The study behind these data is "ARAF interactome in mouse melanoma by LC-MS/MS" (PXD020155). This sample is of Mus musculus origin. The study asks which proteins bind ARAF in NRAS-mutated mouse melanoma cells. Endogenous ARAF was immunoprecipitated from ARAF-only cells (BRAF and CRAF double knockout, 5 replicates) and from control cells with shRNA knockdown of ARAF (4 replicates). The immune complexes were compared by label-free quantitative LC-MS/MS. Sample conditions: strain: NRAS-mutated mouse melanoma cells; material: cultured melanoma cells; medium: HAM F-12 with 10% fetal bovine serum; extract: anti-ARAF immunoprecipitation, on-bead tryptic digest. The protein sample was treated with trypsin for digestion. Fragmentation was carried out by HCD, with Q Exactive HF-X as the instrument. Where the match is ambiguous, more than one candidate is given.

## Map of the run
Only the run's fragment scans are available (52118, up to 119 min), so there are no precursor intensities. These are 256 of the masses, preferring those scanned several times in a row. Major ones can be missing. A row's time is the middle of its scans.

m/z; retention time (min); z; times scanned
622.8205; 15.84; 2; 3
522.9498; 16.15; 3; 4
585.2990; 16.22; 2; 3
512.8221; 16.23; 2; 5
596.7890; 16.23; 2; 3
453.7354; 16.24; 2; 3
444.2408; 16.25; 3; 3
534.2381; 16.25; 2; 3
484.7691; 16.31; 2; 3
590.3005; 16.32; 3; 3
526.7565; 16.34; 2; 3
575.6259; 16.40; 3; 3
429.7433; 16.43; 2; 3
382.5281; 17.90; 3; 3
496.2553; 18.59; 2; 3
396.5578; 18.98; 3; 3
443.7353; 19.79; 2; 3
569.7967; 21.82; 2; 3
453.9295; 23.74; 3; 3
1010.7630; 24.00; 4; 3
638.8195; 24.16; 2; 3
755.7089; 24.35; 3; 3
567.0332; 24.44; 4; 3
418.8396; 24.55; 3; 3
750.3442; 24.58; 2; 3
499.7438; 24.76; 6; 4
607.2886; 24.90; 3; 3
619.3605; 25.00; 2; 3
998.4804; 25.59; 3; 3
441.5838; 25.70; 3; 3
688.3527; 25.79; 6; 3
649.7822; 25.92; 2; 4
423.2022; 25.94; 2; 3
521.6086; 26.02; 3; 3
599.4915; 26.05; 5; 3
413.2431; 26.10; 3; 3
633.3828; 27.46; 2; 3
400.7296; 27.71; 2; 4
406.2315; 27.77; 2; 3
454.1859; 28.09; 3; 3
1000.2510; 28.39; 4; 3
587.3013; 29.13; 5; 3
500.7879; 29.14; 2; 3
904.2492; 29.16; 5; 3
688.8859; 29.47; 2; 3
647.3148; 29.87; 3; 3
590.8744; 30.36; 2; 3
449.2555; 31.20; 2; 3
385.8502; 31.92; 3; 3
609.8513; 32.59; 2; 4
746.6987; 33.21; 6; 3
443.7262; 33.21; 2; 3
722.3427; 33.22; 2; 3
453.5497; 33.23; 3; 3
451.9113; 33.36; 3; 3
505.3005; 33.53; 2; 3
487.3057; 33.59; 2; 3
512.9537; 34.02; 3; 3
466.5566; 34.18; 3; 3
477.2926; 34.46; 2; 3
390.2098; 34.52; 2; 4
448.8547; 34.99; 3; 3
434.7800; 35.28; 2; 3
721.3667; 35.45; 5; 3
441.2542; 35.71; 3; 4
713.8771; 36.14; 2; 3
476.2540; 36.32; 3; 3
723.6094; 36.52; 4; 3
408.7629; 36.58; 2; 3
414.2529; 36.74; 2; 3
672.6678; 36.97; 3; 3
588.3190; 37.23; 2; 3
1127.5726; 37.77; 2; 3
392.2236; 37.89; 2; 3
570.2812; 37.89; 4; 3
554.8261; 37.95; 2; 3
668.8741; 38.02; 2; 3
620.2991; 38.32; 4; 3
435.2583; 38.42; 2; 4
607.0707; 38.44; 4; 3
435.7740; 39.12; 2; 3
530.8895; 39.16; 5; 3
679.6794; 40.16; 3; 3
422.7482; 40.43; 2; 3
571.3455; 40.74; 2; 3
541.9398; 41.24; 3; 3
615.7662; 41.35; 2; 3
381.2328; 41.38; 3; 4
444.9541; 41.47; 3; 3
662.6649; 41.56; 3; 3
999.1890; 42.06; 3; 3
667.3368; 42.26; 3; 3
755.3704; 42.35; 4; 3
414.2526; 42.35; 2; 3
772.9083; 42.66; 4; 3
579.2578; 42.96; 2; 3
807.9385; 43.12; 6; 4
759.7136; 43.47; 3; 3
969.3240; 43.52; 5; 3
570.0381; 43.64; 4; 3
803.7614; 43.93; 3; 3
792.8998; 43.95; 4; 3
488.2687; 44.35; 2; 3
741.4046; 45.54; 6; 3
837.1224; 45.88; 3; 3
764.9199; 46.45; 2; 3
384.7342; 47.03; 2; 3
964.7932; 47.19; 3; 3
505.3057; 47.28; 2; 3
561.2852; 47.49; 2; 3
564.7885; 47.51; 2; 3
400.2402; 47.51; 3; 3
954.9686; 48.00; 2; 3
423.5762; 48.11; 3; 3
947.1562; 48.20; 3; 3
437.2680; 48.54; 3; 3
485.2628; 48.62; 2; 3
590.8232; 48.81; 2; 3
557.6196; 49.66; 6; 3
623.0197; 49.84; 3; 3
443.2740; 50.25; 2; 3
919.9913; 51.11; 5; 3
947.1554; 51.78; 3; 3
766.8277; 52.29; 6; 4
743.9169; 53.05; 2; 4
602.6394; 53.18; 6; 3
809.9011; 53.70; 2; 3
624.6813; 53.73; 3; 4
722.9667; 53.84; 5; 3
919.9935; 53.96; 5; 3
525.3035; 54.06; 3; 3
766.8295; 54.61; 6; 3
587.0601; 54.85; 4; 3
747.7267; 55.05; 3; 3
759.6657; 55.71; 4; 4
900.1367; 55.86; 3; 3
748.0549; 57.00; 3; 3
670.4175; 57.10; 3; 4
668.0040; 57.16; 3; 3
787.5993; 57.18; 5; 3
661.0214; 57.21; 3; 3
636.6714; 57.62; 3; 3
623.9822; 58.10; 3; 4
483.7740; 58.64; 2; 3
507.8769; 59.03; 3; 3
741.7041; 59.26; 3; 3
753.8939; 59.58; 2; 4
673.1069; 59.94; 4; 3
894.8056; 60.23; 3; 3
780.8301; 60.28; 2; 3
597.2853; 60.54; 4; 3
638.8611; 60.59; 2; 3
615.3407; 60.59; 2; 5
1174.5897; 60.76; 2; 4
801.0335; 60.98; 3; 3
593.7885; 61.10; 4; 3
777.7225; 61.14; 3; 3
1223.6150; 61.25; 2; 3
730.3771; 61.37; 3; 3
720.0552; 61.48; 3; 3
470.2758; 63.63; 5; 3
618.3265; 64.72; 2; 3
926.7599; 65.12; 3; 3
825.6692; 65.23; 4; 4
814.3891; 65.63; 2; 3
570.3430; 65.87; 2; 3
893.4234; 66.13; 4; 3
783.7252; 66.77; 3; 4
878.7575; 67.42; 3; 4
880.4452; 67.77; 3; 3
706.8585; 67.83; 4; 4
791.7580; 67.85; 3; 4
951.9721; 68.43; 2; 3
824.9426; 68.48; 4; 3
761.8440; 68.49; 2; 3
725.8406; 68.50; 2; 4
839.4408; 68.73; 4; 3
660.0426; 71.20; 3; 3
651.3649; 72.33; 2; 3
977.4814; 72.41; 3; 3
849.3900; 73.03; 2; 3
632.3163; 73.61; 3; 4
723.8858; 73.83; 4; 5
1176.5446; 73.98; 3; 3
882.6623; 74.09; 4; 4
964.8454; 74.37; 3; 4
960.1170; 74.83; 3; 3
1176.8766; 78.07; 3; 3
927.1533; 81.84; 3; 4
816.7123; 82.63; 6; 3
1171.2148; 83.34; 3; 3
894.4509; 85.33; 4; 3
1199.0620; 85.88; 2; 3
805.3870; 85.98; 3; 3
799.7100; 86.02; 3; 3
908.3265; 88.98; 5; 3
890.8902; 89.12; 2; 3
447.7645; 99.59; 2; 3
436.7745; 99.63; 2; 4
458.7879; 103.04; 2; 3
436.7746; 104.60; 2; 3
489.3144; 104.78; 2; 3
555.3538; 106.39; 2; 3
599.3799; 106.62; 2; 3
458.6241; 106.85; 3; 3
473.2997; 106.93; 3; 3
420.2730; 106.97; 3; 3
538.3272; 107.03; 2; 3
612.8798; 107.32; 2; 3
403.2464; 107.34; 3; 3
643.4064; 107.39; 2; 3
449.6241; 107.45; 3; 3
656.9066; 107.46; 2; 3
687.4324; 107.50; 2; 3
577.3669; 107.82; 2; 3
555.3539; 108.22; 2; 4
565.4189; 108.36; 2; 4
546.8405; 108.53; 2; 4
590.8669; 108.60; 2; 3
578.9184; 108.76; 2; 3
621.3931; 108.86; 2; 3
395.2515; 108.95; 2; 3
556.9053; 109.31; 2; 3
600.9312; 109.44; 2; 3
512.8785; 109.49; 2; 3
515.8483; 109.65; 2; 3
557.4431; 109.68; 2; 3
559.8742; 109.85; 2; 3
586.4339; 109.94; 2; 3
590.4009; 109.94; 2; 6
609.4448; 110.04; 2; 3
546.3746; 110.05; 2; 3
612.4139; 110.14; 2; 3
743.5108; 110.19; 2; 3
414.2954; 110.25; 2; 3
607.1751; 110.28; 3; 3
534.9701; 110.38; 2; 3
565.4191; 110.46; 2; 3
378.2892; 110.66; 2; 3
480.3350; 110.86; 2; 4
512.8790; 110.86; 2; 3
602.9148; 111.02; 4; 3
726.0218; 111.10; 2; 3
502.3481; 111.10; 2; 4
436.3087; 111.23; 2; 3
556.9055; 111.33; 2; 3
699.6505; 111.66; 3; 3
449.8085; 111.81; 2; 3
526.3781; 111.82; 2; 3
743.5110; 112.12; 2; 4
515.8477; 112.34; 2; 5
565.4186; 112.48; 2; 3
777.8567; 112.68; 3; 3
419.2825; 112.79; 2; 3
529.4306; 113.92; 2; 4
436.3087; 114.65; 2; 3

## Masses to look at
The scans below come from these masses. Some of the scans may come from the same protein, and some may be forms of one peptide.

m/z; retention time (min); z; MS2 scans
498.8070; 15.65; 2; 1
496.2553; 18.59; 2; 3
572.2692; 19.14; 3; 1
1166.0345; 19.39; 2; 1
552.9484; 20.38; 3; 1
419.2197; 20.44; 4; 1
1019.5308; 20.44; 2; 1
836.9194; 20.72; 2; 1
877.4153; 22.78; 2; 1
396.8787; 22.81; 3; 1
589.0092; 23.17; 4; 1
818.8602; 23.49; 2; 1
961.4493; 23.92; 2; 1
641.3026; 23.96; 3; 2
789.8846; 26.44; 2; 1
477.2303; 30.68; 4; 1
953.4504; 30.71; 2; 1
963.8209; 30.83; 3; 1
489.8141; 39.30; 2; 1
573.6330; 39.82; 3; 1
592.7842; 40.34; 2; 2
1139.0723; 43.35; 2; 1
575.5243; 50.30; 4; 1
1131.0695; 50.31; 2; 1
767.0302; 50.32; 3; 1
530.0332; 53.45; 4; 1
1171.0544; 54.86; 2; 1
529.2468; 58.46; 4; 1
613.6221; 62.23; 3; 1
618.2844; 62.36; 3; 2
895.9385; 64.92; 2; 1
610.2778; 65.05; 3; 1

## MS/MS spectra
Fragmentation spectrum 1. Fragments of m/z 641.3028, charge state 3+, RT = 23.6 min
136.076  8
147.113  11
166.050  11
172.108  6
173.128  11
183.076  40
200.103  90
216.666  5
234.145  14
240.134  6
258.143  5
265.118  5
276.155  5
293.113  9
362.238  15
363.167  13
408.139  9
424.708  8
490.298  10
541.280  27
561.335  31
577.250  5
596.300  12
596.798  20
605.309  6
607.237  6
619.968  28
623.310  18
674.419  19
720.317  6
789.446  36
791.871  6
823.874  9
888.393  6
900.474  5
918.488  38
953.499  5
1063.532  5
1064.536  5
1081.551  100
Peptide: LRIAM[+15.9949]ENDDGRTEEEK
Estimated probability: 60%
Source protein: Ataxin-2-like protein (Atxn2l, Q7TQH0), if the peptide is right
Identified fragments:
ion	m/z
parent-CH4SO+++	619.968
y1	147.113
b14++	823.874
y7++	424.708
b15++	888.393
y2	276.155
y2-H2O	258.143
Likely interfering peptide: AQYEDIAQKSK/2 at m/z 640.83, with b2 200.103, y2 234.145, y3 362.238, b3 363.167, y4 490.298, y5 561.335, b5 607.237, y6 674.419, b6 720.317, y7 789.446, y8 918.488, y9 1081.551

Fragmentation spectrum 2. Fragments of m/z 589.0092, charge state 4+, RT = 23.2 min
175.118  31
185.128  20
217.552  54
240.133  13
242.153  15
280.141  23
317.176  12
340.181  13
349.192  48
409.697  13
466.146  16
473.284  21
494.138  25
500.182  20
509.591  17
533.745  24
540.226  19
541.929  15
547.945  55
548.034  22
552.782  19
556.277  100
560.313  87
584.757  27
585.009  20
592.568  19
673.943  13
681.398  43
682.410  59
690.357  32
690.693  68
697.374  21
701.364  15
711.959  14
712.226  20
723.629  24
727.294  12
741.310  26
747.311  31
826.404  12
Peptide: IAMENDDGRTEEEKHSAVQR, carrying a calcium ion in place of two protons (+37.947 Da) at an undetermined site
Estimated probability: 40%
Source protein: Ataxin-2-like protein (Atxn2l, Q7TQH0), if the peptide is right
Identified fragments:
ion	m/z
y5	560.313
y6++	349.192
y1	175.118
y19+++	747.311
parent-NH3++++	584.757
y18+++	723.629
y4	473.284
y6	697.374
parent-NH3++++ iso1	585.009
b6	712.226
b2	185.128
y13+++	509.591
y6-H2O++	340.181

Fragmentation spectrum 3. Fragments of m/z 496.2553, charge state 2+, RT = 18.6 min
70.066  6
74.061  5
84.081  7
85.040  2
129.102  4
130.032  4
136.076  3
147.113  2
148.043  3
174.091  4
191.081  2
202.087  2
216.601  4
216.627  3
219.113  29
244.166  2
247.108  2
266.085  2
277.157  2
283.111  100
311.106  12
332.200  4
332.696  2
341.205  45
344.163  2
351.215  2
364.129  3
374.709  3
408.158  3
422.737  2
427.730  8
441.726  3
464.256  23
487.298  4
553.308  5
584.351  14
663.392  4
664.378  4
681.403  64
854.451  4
Peptide: M[+15.9949]YPPRSPK
Estimated probability: 99%
Source protein: Ataxin-2-like protein (Atxn2l, Q7TQH0)
Identified fragments:
ion	m/z
a2	283.111
y6	681.403
y6++	341.205
parent-CH4SO++	464.256
y5	584.351
b2	311.106
imm K-NH3	84.081
imm P	70.066
y6-H2O++	332.200
y6-H2O	663.392
y6-NH3	664.378
y1-H2O	129.102
y4	487.298
imm Y	136.076
b3	408.158
y2	244.166
b2-CH4SO	247.108
b3-CH4SO	344.163
internal PPR	351.215
y1	147.113
y7++	422.737
y6-NH3++	332.696

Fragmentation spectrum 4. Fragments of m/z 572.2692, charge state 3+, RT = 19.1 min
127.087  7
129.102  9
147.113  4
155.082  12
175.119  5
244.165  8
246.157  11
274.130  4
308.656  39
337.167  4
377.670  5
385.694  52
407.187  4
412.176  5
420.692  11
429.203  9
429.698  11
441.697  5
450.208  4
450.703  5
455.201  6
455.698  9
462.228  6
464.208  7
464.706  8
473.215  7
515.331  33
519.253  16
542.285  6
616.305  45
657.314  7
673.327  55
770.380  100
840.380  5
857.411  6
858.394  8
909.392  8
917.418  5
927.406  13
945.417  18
Peptide: GPHHLDNSSPGPGSEAR
Estimated probability: 99%
Source protein: Ataxin-2-like protein (Atxn2l, Q7TQH0)
Identified fragments:
ion	m/z
y8	770.380
y7	673.327
y8++	385.694
y6	616.305
y6++	308.656
b9	945.417
y5	519.253
b9-H2O	927.406
b2	155.082
b8-H2O++	420.692
b8++	429.698
y2	246.157
b4	429.203
b8	858.394
b9-H2O++ iso1	464.706
b9++	473.215
a2	127.087
b6	657.314
b9-H2O++	464.208
b5	542.285
y9	857.411
y4	462.228
b8-H2O	840.380
y1	175.119
b7-NH3++	377.670
a9	917.418
y7++	337.167
b3-H2O	274.130

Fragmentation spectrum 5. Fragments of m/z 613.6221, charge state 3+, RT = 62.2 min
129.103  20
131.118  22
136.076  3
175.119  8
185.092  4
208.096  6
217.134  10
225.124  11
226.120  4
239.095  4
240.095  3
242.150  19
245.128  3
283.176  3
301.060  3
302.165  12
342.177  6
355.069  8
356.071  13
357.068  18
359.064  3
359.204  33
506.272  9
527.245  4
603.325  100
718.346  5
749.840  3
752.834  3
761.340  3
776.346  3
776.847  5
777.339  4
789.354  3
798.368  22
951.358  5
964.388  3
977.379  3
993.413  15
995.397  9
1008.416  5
Peptide: LQPSSSPETGLDPFPSR and an aluminium ion in place of three protons (+23.958 Da), position not fixed by the fragments
Estimated probability: 40%
Source protein: Ataxin-2-like protein (Atxn2l, Q7TQH0), if the peptide is right
Identified fragments:
ion	m/z
y5	603.325
y3	359.204
b2	242.150
y5++	302.165
b2-NH3	225.124
internal PF-CO	217.134
y4	506.272
y1	175.119
y3-NH3	342.177
y6	718.346
b10	1008.416
internal PS	185.092
internal QP	226.120
internal PF	245.128

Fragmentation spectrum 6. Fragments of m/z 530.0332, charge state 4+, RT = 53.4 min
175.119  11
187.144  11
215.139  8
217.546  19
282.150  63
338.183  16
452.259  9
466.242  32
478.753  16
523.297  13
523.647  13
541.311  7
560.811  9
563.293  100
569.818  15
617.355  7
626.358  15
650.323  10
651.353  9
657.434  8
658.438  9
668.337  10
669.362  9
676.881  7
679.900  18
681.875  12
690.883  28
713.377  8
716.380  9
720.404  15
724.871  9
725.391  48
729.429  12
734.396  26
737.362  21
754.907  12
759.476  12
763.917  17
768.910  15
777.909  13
Peptide: ELRAAQLAREIESSPQYR
Estimated probability: 99%
Source protein: Ataxin-2-like protein (Atxn2l, Q7TQH0)
Identified fragments:
ion	m/z
y4	563.293
y4++	282.150
b13-H2O++	725.391
y3	466.242
b12++	690.883
b13++	734.396
y6	737.362
y2	338.183
b14-H2O++	768.910
b10++	569.818
b11++	626.358
b14++	777.909
b5-H2O	523.297
b12-H2O++	681.875
y1	175.119
y11++	668.337
y5	650.323
b6	669.362
b10-H2O++	560.811
y12++	724.871
b6-H2O	651.353
b4-H2O	452.259
a2	215.139
b5	541.311
b11-H2O++	617.355

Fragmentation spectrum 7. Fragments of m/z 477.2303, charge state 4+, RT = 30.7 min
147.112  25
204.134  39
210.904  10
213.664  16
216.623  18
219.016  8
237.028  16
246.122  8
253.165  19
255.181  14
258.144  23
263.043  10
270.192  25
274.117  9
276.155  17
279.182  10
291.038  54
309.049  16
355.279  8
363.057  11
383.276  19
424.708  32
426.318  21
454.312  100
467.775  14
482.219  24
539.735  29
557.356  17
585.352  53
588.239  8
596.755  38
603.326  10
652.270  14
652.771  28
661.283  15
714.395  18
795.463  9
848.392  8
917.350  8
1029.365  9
Peptide: LRIAMENDDGRTEEEK
Estimated probability: 99%
Source protein: Ataxin-2-like protein (Atxn2l, Q7TQH0)
Identified fragments:
ion	m/z
b4	454.312
b5	585.352
y10++	596.755
y7++	424.708
y9++	539.735
y1	147.112
b2	270.192
y8++	482.219
y2-H2O	258.144
a4	426.318
b3	383.276
b2-NH3	253.165
b6	714.395
a5	557.356
y2	276.155
y11++	661.283
y11-H2O++	652.270
a3	355.279
y10-NH3++	588.239

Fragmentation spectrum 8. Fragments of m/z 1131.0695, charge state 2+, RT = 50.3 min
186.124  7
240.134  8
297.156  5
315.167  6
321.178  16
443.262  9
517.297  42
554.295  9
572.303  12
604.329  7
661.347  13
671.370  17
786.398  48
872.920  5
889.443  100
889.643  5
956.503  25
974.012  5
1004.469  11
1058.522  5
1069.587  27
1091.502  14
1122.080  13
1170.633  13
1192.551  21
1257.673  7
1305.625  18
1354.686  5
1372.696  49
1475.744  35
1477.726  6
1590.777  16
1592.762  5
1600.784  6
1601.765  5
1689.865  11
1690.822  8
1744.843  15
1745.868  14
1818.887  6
Peptide: GKEKEVDGLLTSDPMGSPVSSK
Estimated probability: 99%
Source protein: Ataxin-2-like protein (Atxn2l, Q7TQH0)
Identified fragments:
ion	m/z
y9	889.443
b13	1372.696
b7	786.398
y5	517.297
y15	1475.744
b10	1069.587
b9	956.503
y12	1192.551
y13	1305.625
b6	671.370
y16	1590.777
y3	321.178
b17	1744.843
y11	1091.502
y7	661.347
b11	1170.633
b5	572.303
y10	1004.469
b5-H2O	554.295
b4	443.262
y6	604.329
b2	186.124
b12	1257.673
b3	315.167
y18	1818.887
b15	1600.784
b13-H2O	1354.686
b17++	872.920
b3-H2O	297.156

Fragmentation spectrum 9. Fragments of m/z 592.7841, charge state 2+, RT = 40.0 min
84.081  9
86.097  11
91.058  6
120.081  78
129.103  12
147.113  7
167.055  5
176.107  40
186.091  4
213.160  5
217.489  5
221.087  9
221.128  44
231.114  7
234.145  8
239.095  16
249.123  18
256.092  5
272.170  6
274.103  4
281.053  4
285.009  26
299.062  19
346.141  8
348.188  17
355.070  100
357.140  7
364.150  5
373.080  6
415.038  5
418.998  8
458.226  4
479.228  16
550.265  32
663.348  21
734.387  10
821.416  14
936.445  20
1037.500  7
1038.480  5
Peptide: FTDSAIAMNSK
Estimated probability: 99%
Source protein: Ataxin-2-like protein (Atxn2l, Q7TQH0)
Identified fragments:
ion	m/z
imm F	120.081
a2	221.128
y5	550.265
y6	663.348
y9	936.445
b2	249.123
y3	348.188
y4	479.228
y8	821.416
y1-H2O	129.103
imm L/I	86.097
y7	734.387
imm K-NH3	84.081
b3-H2O	346.141
y2	234.145
b2-H2O	231.114
y10	1037.500
y1	147.113
b3	364.150
internal DSA-H2O	256.092
internal DSA	274.103

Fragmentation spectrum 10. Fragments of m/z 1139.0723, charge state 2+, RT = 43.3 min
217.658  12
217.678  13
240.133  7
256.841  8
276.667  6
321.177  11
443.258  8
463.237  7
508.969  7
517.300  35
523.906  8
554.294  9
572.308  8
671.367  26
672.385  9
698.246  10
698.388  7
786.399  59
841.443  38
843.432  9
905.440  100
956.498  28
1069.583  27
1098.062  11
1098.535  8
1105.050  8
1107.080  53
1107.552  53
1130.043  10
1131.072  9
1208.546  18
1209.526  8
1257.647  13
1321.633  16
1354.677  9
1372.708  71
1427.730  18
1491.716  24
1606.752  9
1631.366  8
Relative to scan 8, this peptide measures about 16.01 Da heavier. The peaks in common include that scan's b6, b7, b9, b10, b12, b13, y3 and y5. Shifted by that mass: scan 8's y9 to 905.440, y12 to 1208.546, y13 to 1321.633, y16 to 1606.752.
Peptide: GKEKEVDGLLTSDPM[+15.9949]GSPVSSK
Estimated probability: 99%
Source protein: Ataxin-2-like protein (Atxn2l, Q7TQH0)
Identified fragments:
ion	m/z
y9	905.440
b13	1372.708
b7	786.399
y9-CH4SO	841.443
y5	517.300
b9	956.498
b10	1069.583
b6	671.367
y15	1491.716
y12	1208.546
y15-CH4SO	1427.730
y13	1321.633
b12	1257.647
y3	321.177
parent-H2O++	1130.043
b8	843.432
b5-H2O	554.294
y16	1606.752
b13-H2O	1354.677
b4	443.258
b5	572.308

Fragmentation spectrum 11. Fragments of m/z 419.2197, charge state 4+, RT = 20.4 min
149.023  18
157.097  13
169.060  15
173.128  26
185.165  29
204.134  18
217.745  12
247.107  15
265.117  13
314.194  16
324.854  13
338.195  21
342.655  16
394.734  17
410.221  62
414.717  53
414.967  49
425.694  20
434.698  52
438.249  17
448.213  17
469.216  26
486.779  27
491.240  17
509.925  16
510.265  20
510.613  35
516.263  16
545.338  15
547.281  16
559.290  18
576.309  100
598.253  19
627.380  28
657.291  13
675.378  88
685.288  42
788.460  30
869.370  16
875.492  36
Peptide: QGSGRESPSLVSREGK
Estimated probability: 90%
Source protein: Ataxin-2-like protein (Atxn2l, Q7TQH0)
Identified fragments:
ion	m/z
y5	576.309
y6	675.378
parent-H2O++++	414.717
b9-H2O++	434.698
parent-NH3++++	414.967
b7-NH3	685.288
y8	875.492
y7	788.460
y9++	486.779
b5-NH3	469.216
y6++	338.195
b6-NH3	598.253
y2	204.134
b10-H2O++	491.240
y8++	438.249
y7++	394.734
b9-NH3	869.370
b7-H2O++	342.655
b15+++	509.925
b2-NH3	169.060
y9+++	324.854

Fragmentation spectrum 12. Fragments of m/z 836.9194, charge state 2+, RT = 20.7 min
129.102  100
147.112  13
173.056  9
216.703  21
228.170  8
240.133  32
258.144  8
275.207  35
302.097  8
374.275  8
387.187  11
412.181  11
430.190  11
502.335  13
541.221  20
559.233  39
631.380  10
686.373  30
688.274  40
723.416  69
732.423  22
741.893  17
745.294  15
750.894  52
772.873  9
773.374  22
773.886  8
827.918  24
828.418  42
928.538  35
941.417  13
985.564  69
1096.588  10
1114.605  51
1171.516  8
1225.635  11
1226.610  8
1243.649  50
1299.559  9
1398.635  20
Peptide: GDEKEEGPVTEQVKK
Estimated probability: 99%
Source protein: Ataxin-2-like protein (Atxn2l, Q7TQH0)
Identified fragments:
ion	m/z
y1-H2O	129.102
y9	985.564
y13++	750.894
y10	1114.605
y11	1243.649
parent-H2O++ iso1	828.418
b6	688.274
b5	559.233
y8	928.538
y2	275.207
internal EK-H2O	240.133
y12++	686.373
parent-H2O++	827.918
y6	732.423
b13	1398.635
b5-H2O	541.221
y13-H2O++	741.893
b7	745.294
y4	502.335
y1	147.112
b9	941.417
y11-H2O	1225.635
internal EKE	387.187
b4	430.190
b4-H2O	412.181
y5	631.380
y10-H2O	1096.588
b2	173.056
b12	1299.559
y3	374.275
y11-NH3	1226.610
internal VK	228.170
internal EK	258.144
b11	1171.516
b3	302.097

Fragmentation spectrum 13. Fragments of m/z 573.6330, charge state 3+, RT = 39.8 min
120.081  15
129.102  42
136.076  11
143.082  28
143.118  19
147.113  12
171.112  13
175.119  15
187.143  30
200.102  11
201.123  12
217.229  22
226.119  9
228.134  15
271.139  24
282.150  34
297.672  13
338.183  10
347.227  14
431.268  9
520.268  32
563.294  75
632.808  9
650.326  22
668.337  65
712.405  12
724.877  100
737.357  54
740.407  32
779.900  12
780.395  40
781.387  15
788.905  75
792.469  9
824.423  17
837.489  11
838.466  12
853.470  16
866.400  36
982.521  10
Against scan 6, the neutral mass is about 398.23 Da lighter. Shared peaks include scan 6's y1, y2, y4, y4++, y5, y6, y11++ and y12++. Shifted by that mass: scan 6's b5 to 143.082 (b2 here), b6 to 271.139 (b3 here).
Peptide: AAQLAREIESSPQYR
Estimated probability: 99%
Source protein: Ataxin-2-like protein (Atxn2l, Q7TQH0)
Identified fragments:
ion	m/z
y12++	724.877
y13++	788.905
y4	563.294
y11++	668.337
y6	737.357
y13-NH3++	780.395
y7	866.400
y4++	282.150
b7	740.407
b2	143.082
b3	271.139
y5	650.326
y14++	824.423
y1	175.119
b6-NH3++	297.672
a7	712.405
y13-H2O++	779.900
imm Y	136.076
internal AQ	200.102
y2	338.183
b9	982.521
internal PQ	226.119

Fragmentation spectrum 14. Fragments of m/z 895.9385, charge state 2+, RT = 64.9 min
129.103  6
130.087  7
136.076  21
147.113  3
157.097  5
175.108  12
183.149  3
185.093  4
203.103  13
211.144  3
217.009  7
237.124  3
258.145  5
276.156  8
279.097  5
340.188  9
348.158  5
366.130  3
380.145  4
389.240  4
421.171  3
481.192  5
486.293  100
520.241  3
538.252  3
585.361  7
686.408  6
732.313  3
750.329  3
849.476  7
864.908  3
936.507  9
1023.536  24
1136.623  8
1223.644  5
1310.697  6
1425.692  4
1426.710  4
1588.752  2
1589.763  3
Peptide: TTYDSSLSSYTVPLEK
Estimated probability: 99%
Source protein: Ataxin-2-like protein (Atxn2l, Q7TQH0)
Identified fragments:
ion	m/z
y4	486.293
y9	1023.536
imm Y	136.076
b2	203.103
a2	175.108
internal PLE	340.188
y8	936.507
y10	1136.623
y2	276.156
y1-NH3	130.087
y7	849.476
y5	585.361
y6	686.408
y1-H2O	129.103
y12	1310.697
y2-H2O	258.145
b3-H2O	348.158
b4	481.192
y11	1223.644
internal YD	279.097
b2-H2O	185.093
y3	389.240
internal TYD	380.145
internal YDS	366.130
y1	147.113
b7-H2O	750.329
internal PL	211.144
internal PL-CO	183.149

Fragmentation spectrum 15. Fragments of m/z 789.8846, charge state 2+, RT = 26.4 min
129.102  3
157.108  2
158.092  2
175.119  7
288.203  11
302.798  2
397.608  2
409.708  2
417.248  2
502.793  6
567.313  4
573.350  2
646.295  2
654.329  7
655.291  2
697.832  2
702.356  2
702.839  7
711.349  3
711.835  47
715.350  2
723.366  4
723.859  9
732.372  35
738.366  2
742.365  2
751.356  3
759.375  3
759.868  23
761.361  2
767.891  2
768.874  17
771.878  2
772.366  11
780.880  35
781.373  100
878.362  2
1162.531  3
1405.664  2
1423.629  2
Peptide: DNSEEFRQRELR
Estimated probability: 99%
Source protein: Ataxin-2-like protein (Atxn2l, Q7TQH0)
Identified fragments:
ion	m/z
parent-NH3++	781.373
parent-H2O++	780.880
y11++	732.372
y2	288.203
y11-NH3++	723.859
b11++	702.839
y1	175.119
y7++	502.793
y8++	567.313
y11-H2O++	723.366
b9	1162.531
y1-H2O	157.108
b10++	646.295
y3	417.248
b7	878.362
y1-NH3	158.092
y4	573.350

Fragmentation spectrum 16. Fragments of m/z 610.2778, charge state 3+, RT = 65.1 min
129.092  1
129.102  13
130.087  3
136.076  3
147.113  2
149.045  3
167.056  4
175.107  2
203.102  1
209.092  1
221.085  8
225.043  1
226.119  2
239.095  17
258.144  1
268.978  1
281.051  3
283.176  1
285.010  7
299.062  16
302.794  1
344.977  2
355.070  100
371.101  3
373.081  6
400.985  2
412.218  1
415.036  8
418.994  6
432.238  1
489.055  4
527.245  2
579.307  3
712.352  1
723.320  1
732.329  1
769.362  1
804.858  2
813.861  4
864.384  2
Peptide: TTYDSSLSSYTVPLEK and a calcium ion in place of two protons (+37.947 Da), position not fixed by the fragments
Estimated probability: 40%
Source protein: Ataxin-2-like protein (Atxn2l, Q7TQH0), if the peptide is right
Identified fragments:
ion	m/z
y1-H2O	129.102
y14++	813.861
y1-NH3	130.087
imm Y	136.076
a2	175.107
y14-H2O++	804.858
y1	147.113
y15++	864.384
b2	203.102
y13++	732.329
y13-H2O++	723.320

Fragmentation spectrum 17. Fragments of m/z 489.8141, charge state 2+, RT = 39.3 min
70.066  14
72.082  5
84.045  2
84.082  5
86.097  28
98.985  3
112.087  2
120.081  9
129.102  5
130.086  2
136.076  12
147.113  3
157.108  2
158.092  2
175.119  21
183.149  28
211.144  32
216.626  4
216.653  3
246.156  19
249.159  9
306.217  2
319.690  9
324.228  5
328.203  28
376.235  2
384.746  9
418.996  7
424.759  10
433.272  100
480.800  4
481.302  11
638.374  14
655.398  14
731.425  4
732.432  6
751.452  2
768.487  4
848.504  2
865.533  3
Peptide: IPLPQRVR
Estimated probability: 95%
Source protein: Ataxin-2-like protein (Atxn2l, Q7TQH0)
Identified fragments:
ion	m/z
y7++	433.272
b2	211.144
imm L/I	86.097
a2	183.149
y5++	328.203
y1	175.119
y5	655.398
imm P	70.066
y5-NH3	638.374
parent-NH3++	481.302
y7-NH3++	424.759
y5-NH3++	319.690
y6++	384.746
imm V	72.082
b3	324.228
y6	768.487
y7	865.533
b3-H2O	306.217
imm R-NH3	112.087
y7-NH3	848.504
y1-H2O	157.108
y6-NH3	751.452
y1-NH3	158.092
imm Q-NH3	84.045
y6-NH3++	376.235

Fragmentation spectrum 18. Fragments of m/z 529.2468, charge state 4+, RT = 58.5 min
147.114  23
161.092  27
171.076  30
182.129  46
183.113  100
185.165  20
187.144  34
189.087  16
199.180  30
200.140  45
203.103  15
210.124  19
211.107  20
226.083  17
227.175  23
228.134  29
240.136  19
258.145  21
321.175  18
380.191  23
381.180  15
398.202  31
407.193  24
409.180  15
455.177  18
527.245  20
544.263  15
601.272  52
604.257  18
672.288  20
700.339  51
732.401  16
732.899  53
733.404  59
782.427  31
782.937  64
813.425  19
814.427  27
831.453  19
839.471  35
Peptide: unassigned

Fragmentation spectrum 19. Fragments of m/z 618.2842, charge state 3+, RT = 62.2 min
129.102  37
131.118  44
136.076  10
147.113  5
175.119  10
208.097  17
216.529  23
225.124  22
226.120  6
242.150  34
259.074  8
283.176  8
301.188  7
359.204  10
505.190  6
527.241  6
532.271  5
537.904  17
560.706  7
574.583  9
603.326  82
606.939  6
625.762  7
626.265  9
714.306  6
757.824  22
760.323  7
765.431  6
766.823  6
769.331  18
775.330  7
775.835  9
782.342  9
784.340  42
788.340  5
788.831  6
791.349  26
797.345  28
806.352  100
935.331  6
Peptide: LQPSSSPETGLDPFPSR and a calcium ion in place of two protons (+37.947 Da), position not fixed by the fragments
Estimated probability: 40%
Source protein: Ataxin-2-like protein (Atxn2l, Q7TQH0), if the peptide is right
Identified fragments:
ion	m/z
y15++	806.352
y5	603.326
b2	242.150
y15-H2O++	797.345
y14++	757.824
b2-NH3	225.124
y15+++	537.904
y1	175.119
y3	359.204
y13++	714.306
internal QP	226.120

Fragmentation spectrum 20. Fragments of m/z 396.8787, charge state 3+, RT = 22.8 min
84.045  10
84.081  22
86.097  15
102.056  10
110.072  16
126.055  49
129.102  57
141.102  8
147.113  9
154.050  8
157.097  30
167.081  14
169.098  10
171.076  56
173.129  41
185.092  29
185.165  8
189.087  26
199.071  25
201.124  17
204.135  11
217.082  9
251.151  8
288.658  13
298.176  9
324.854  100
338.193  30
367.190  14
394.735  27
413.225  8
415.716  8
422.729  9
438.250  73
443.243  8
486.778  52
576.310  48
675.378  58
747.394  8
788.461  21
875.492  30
Relative to scan 11, this peptide measures about 485.24 Da lighter. The peaks in common include scan 11's y6, y6++, y7, y7++, y8, y8++, y9++ and y9+++.
Peptide: ESPSLVSREGK
Estimated probability: 99%
Source protein: Ataxin-2-like protein (Atxn2l, Q7TQH0)
Identified fragments:
ion	m/z
y9+++	324.854
y8++	438.250
y6	675.378
y1-H2O	129.102
y9++	486.778
y5	576.310
internal SL-CO	173.129
y6++	338.193
y8	875.492
internal SP-CO	157.097
internal SP	185.092
y7++	394.735
a2	189.087
b2-H2O	199.071
imm K-NH3	84.081
y7	788.461
internal SL	201.124
imm L/I	86.097
internal SP-H2O	167.081
y5++	288.658
y2	204.135
imm E-H2O	84.045
a1	102.056
y1	147.113
internal PSL	298.176
b2	217.082

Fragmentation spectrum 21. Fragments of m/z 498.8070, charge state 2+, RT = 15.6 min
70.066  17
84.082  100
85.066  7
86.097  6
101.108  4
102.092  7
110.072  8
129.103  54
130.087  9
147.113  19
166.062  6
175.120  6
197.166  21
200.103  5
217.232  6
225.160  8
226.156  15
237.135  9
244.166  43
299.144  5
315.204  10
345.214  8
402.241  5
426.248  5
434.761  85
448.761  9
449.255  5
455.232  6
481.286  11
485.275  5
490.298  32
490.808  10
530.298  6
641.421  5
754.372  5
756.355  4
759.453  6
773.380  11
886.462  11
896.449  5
Peptide: AQRPLRGAK
Estimated probability: 90%
Source protein: Ataxin-2-like protein (Atxn2l, Q7TQH0)
Identified fragments:
ion	m/z
imm K-NH3	84.082
y1-H2O	129.103
parent-NH3++	490.298
y1	147.113
imm P	70.066
y1-NH3	130.087
imm L/I	86.097
b2	200.103
y6	641.421
imm K	101.108

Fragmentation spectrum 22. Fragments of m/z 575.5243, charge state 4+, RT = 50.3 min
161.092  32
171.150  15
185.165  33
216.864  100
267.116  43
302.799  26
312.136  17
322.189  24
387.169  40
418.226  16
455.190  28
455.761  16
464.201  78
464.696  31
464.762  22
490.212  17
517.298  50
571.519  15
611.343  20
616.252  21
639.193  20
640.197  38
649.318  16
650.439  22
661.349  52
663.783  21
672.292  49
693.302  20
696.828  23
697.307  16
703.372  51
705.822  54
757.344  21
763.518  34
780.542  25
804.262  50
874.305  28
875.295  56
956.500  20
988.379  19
Peptide: GKEKEVDGLLTSDPMGSPVSSK + a calcium ion in place of two protons (+37.947 Da) (site open)
Estimated probability: 40%
Source protein: Ataxin-2-like protein (Atxn2l, Q7TQH0), if the peptide is right
Identified fragments:
ion	m/z
b13++	705.822
y7	661.349
y5	517.298
y13++	672.292
y3++	161.092
y15++	757.344
y13-NH3++	663.783
b9	956.500
b13-NH3++	697.307

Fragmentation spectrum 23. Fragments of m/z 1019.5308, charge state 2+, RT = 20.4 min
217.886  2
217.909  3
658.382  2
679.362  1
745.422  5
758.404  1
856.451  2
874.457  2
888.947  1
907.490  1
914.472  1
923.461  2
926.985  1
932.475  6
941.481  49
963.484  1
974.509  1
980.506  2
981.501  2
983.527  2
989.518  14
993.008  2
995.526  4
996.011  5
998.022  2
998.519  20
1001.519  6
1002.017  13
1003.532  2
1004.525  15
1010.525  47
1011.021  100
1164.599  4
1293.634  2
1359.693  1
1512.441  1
Peptide: HSAVQRQGSGRESPSLVSR
Estimated probability: 90%
Source protein: Ataxin-2-like protein (Atxn2l, Q7TQH0)
Identified fragments:
ion	m/z
parent-NH3++	1011.021
parent-H2O++	1010.525
b18++	932.475
y7	745.422
b11	1164.599
y8-H2O	856.451
y6	658.382
b12	1293.634
b18-H2O++	923.461
y8	874.457
b6	679.362
b17++	888.947
y14++	758.404
y13	1359.693
y17++	907.490

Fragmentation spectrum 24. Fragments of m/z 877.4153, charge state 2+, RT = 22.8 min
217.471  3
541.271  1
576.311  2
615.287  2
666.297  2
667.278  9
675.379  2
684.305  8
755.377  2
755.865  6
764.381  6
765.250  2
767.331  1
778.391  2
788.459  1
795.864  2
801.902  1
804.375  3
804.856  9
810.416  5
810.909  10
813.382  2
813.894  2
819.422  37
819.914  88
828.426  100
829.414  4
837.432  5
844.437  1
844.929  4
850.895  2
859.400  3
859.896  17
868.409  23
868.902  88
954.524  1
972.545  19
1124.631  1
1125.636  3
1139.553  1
Compared with scan 11, this peptide measures about 79.97 Da heavier. The peaks in common include scan 11's y5, y6 and y7.
Peptide: QGSGRES[+79.9663]PSLVSREGK
Estimated probability: 90%
Source protein: Ataxin-2-like protein (Atxn2l, Q7TQH0)
Identified fragments:
ion	m/z
parent-H3PO4++	828.426
parent-NH3++	868.902
parent-H2O++	868.409
y9	972.545
b7-H3PO4	684.305
b15++	804.375
y6	675.379
y5	576.311
b6	615.287
b15-H3PO4++	755.377
y15++	813.382
b15-NH3++	795.864
b7-NH3	765.250
y9-H2O	954.524
b14-NH3++	767.331
y7	788.459
y10	1139.553

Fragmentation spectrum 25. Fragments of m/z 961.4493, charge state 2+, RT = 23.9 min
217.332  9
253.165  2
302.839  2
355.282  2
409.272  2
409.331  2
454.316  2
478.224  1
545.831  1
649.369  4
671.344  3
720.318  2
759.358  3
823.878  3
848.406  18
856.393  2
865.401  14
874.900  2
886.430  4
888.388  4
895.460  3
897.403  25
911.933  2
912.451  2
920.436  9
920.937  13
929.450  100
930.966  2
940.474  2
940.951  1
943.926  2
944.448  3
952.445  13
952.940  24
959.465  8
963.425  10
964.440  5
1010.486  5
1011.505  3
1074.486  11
Peptide: LRIAM[+15.9949]ENDDGRTEEEK
Estimated probability: 90%
Source protein: Ataxin-2-like protein (Atxn2l, Q7TQH0)
Identified fragments:
ion	m/z
parent-CH4SO++	929.450
parent-NH3++	952.940
y7	848.406
parent-H2O++	952.445
b9	1074.486
y8	963.425
b8	959.465
b9-CH4SO	1010.486
b15++	888.388
b13++	759.358
b14++	823.878
b8-CH4SO	895.460
a3	355.282
b4	454.316
b2-NH3	253.165

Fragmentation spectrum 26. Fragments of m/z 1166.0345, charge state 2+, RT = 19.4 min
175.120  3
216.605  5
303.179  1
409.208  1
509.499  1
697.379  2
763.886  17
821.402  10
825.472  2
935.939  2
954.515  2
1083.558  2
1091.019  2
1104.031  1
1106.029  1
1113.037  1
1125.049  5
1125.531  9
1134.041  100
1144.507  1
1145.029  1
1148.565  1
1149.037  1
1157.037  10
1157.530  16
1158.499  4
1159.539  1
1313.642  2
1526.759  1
Peptide: IAM[+15.9949]ENDDGRTEEEKHSAVQR
Estimated probability: 99%
Source protein: Ataxin-2-like protein (Atxn2l, Q7TQH0)
Identified fragments:
ion	m/z
parent-CH4SO++	1134.041
y13++	763.886
parent-NH3++	1157.530
y14++	821.402
parent-H2O++	1157.037
y1	175.120
y9	1083.558
y16++	935.939
y7	825.472
y11	1313.642
y8	954.515
y6	697.379
y2	303.179
y13	1526.759

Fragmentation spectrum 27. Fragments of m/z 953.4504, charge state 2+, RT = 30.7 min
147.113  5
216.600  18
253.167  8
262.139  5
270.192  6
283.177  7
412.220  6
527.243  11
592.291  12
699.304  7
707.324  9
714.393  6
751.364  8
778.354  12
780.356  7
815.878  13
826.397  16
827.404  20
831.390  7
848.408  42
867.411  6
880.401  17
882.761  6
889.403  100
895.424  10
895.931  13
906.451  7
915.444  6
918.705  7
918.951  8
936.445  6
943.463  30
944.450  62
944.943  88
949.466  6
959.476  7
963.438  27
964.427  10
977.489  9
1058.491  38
The same neutral mass as scan 7, at another charge and at about the same time. Recurring here: scan 7's b2, b6 and y1.
Peptide: LRIAMENDDGRTEEEK
Estimated probability: 90%
Source protein: Ataxin-2-like protein (Atxn2l, Q7TQH0)
Identified fragments:
ion	m/z
parent-NH3++	944.943
parent-H2O++	944.450
y7	848.408
b9	1058.491
b8	943.463
y8	963.438
b15++	880.401
b14++	815.878
b13++	751.364
b2-NH3	253.167
y7-NH3	831.390
b6	714.393
b2	270.192
y1	147.113

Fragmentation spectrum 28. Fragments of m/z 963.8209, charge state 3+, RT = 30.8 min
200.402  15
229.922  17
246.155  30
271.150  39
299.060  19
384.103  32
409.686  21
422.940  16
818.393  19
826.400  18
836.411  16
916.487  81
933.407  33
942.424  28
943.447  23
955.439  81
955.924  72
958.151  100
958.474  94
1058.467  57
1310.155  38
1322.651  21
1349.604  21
Peptide: GGRPGLSSLPPRGPHHLDNSSPGPGSEAR
Estimated probability: 60%
Source protein: Ataxin-2-like protein (Atxn2l, Q7TQH0), if the peptide is right
Identified fragments:
ion	m/z
parent-NH3+++	958.151
b18++	916.487
b3	271.150
y26++	1310.155
y2	246.155
b27++	1322.651

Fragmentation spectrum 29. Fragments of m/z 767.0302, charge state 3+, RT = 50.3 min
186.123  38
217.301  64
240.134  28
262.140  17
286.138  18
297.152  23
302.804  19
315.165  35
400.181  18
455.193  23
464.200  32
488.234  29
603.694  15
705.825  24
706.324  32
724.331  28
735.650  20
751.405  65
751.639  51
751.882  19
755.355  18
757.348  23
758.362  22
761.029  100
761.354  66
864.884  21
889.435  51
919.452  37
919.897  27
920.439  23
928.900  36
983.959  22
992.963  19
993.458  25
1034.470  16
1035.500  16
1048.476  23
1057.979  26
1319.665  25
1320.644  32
Peptide: GKEKEVDGLLTSDPMGSPVSSK with a calcium ion in place of two protons (+37.947 Da) (unlocalised)
Estimated probability: 30%
Source protein: Ataxin-2-like protein (Atxn2l, Q7TQH0), if the peptide is right
Identified fragments:
ion	m/z
parent-H2O+++	761.029
parent-NH3+++	761.354
y9	889.435
b2	186.123
y18++	928.900
b3	315.165
b13++ iso1	706.324
y18-H2O++	919.897
y19++ iso1	993.458
b13++	705.825
y15++	757.348
y20-H2O++	1048.476
b3-H2O	297.152
y19-H2O++	983.959
y19++	992.963
internal DGL	286.138

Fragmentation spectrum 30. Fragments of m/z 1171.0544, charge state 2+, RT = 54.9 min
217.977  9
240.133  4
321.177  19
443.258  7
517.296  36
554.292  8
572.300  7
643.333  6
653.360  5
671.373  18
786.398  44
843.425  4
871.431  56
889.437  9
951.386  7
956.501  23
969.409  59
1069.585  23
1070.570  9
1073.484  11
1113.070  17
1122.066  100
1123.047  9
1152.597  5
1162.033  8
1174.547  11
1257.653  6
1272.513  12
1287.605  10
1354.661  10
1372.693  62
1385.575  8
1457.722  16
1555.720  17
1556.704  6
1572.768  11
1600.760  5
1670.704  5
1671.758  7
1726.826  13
Against scan 8, this peptide measures about 79.97 Da heavier. Recurring here: scan 8's b7, b9, b10, b12, b13, b15, y3 and y5. Shifted by that mass: scan 8's y9 to 969.409, y12 to 1272.513, y13 to 1385.575, y15 to 1555.720.
Peptide: GKEKEVDGLLTSDPMGS[+79.9663]PVSSK
Estimated probability: 98%
Source protein: Ataxin-2-like protein (Atxn2l, Q7TQH0)
Identified fragments:
ion	m/z
parent-H3PO4++	1122.066
b13	1372.693
y9	969.409
y9-H3PO4	871.431
b7	786.398
y5	517.296
b10	1069.585
b9	956.501
y3	321.177
b6	671.373
y15	1555.720
y15-H3PO4	1457.722
b17-H3PO4	1726.826
y12	1272.513
y16-H3PO4	1572.768
y12-H3PO4	1174.547
y11-H3PO4	1073.484
y13-H3PO4	1287.605
b13-H2O	1354.661
parent-H2O++	1162.033
b5-H2O	554.292
y13	1385.575
y9-H2O	951.386
b5	572.300
b4	443.258
b12	1257.653
y7-H3PO4	643.333
b6-H2O	653.360
b15	1600.760
y16	1670.704
b8	843.425

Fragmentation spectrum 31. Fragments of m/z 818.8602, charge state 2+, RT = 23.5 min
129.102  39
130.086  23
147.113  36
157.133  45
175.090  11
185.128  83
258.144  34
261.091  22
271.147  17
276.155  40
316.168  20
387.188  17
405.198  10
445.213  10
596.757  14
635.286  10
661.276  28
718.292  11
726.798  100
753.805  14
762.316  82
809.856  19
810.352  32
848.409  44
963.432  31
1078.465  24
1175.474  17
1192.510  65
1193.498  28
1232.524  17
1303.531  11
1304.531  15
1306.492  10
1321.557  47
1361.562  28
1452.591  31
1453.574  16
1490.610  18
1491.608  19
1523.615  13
Relative to scan 27, this peptide measures about 269.18 Da lighter. Recurring here: that scan's y1, y7 and y8. Shifted by that mass: scan 27's b6 to 445.213 (b4 here).
Peptide: IAMENDDGRTEEEK
Estimated probability: 99%
Source protein: Ataxin-2-like protein (Atxn2l, Q7TQH0)
Identified fragments:
ion	m/z
y12++	726.798
b2	185.128
y13++	762.316
y10	1192.510
y11	1321.557
a2	157.133
y7	848.409
y2	276.155
y1-H2O	129.102
y1	147.113
y2-H2O	258.144
parent-NH3++	810.352
y8	963.432
y12	1452.591
b12	1361.562
y11++	661.276
y9	1078.465
y1-NH3	130.086
internal ME	261.091
b3	316.168
parent-H2O++	809.856
b13 iso1	1491.608
b13	1490.610
y10-NH3	1175.474
y3-H2O	387.188
b11	1232.524
y11-NH3	1304.531
y13-NH3++	753.805
y10++	596.757
y13	1523.615
y12-NH3++	718.292
y11-H2O	1303.531
y3	405.198
b4	445.213
y5	635.286

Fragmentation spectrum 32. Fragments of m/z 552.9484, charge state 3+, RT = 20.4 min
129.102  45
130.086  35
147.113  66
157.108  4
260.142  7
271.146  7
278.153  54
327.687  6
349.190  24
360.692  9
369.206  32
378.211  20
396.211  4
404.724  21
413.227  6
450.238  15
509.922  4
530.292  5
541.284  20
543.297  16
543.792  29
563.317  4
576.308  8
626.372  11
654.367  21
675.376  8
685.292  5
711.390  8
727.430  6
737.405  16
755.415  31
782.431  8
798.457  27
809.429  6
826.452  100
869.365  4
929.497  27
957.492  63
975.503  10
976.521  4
Relative to scan 20, this peptide measures about 468.21 Da heavier. Recurring here: scan 20's y1, y5 and y6. Shifted by that mass: scan 20's b2 to 685.292 (b7 here).
Peptide: [-17.0265]-QGSGRESPSLVSREGK
Estimated probability: 90%
Source protein: Ataxin-2-like protein (Atxn2l, Q7TQH0)
Identified fragments:
ion	m/z
y1	147.113
y1-H2O	129.102
y1-NH3	130.086
y6	675.376
y5	576.308
y10++	530.292
b7	685.292
b9	869.365

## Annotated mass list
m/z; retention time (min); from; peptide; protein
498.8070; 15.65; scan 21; AQRPLRGAK; Atxn2l
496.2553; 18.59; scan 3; M[+15.9949]YPPRSPK; Atxn2l
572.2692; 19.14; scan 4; GPHHLDNSSPGPGSEAR; Atxn2l
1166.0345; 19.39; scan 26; IAM[+15.9949]ENDDGRTEEEKHSAVQR; Atxn2l
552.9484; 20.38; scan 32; [-17.0265]-QGSGRESPSLVSREGK; Atxn2l
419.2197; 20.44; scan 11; QGSGRESPSLVSREGK; Atxn2l
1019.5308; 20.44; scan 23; HSAVQRQGSGRESPSLVSR; Atxn2l
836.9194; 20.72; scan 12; GDEKEEGPVTEQVKK; Atxn2l
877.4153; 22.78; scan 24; QGSGRES[+79.9663]PSLVSREGK; Atxn2l
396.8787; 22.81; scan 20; ESPSLVSREGK; Atxn2l
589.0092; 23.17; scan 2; IAMENDDGRTEEEKHSAVQR with a calcium ion in place of two protons (+37.947 Da); the site is not settled (only a guess); Atxn2l, if the peptide is right
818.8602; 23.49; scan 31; IAMENDDGRTEEEK; Atxn2l
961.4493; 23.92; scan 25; LRIAM[+15.9949]ENDDGRTEEEK; Atxn2l
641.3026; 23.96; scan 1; LRIAM[+15.9949]ENDDGRTEEEK (uncertain); Atxn2l, if the peptide is right
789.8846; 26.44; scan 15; DNSEEFRQRELR; Atxn2l
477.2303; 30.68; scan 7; LRIAMENDDGRTEEEK; Atxn2l
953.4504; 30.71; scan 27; LRIAMENDDGRTEEEK; Atxn2l
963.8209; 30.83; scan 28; GGRPGLSSLPPRGPHHLDNSSPGPGSEAR (uncertain); Atxn2l, if the peptide is right
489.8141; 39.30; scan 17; IPLPQRVR; Atxn2l
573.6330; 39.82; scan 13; AAQLAREIESSPQYR; Atxn2l
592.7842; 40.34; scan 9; FTDSAIAMNSK; Atxn2l
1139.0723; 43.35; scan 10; GKEKEVDGLLTSDPM[+15.9949]GSPVSSK; Atxn2l
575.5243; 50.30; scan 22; GKEKEVDGLLTSDPMGSPVSSK and a calcium ion in place of two protons (+37.947 Da), position not fixed by the fragments (only a guess); Atxn2l, if the peptide is right
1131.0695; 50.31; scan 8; GKEKEVDGLLTSDPMGSPVSSK; Atxn2l
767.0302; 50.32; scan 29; GKEKEVDGLLTSDPMGSPVSSK, carrying a calcium ion in place of two protons (+37.947 Da) at an undetermined site (only a guess); Atxn2l, if the peptide is right
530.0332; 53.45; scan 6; ELRAAQLAREIESSPQYR; Atxn2l
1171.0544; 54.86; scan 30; GKEKEVDGLLTSDPMGS[+79.9663]PVSSK; Atxn2l
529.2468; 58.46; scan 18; unlabelled; -
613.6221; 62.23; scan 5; LQPSSSPETGLDPFPSR and an aluminium ion in place of three protons (+23.958 Da), position not fixed by the fragments (only a guess); Atxn2l, if the peptide is right
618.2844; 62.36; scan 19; LQPSSSPETGLDPFPSR and a calcium ion in place of two protons (+37.947 Da), position not fixed by the fragments (only a guess); Atxn2l, if the peptide is right
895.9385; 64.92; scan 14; TTYDSSLSSYTVPLEK; Atxn2l
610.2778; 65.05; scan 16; TTYDSSLSSYTVPLEK, carrying a calcium ion in place of two protons (+37.947 Da) at an undetermined site (only a guess); Atxn2l, if the peptide is right

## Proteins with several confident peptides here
- Scans 3, 4, 6, 7, 8, 9, 10, 11, 12, 13, 14, 15, 17, 20, 21, 23, 24, 25, 26, 27, 30, 31 and 32: 17 peptides of Ataxin-2-like protein (Atxn2l, Q7TQH0). These scans cover residues 206-216, 266-346, 348-355, 381-397, 410-418, 448-455, 581-602 and 645-659 of its 1049 residues. Scans 1, 2, 5, 16, 19, 22, 28 and 29 may belong here too.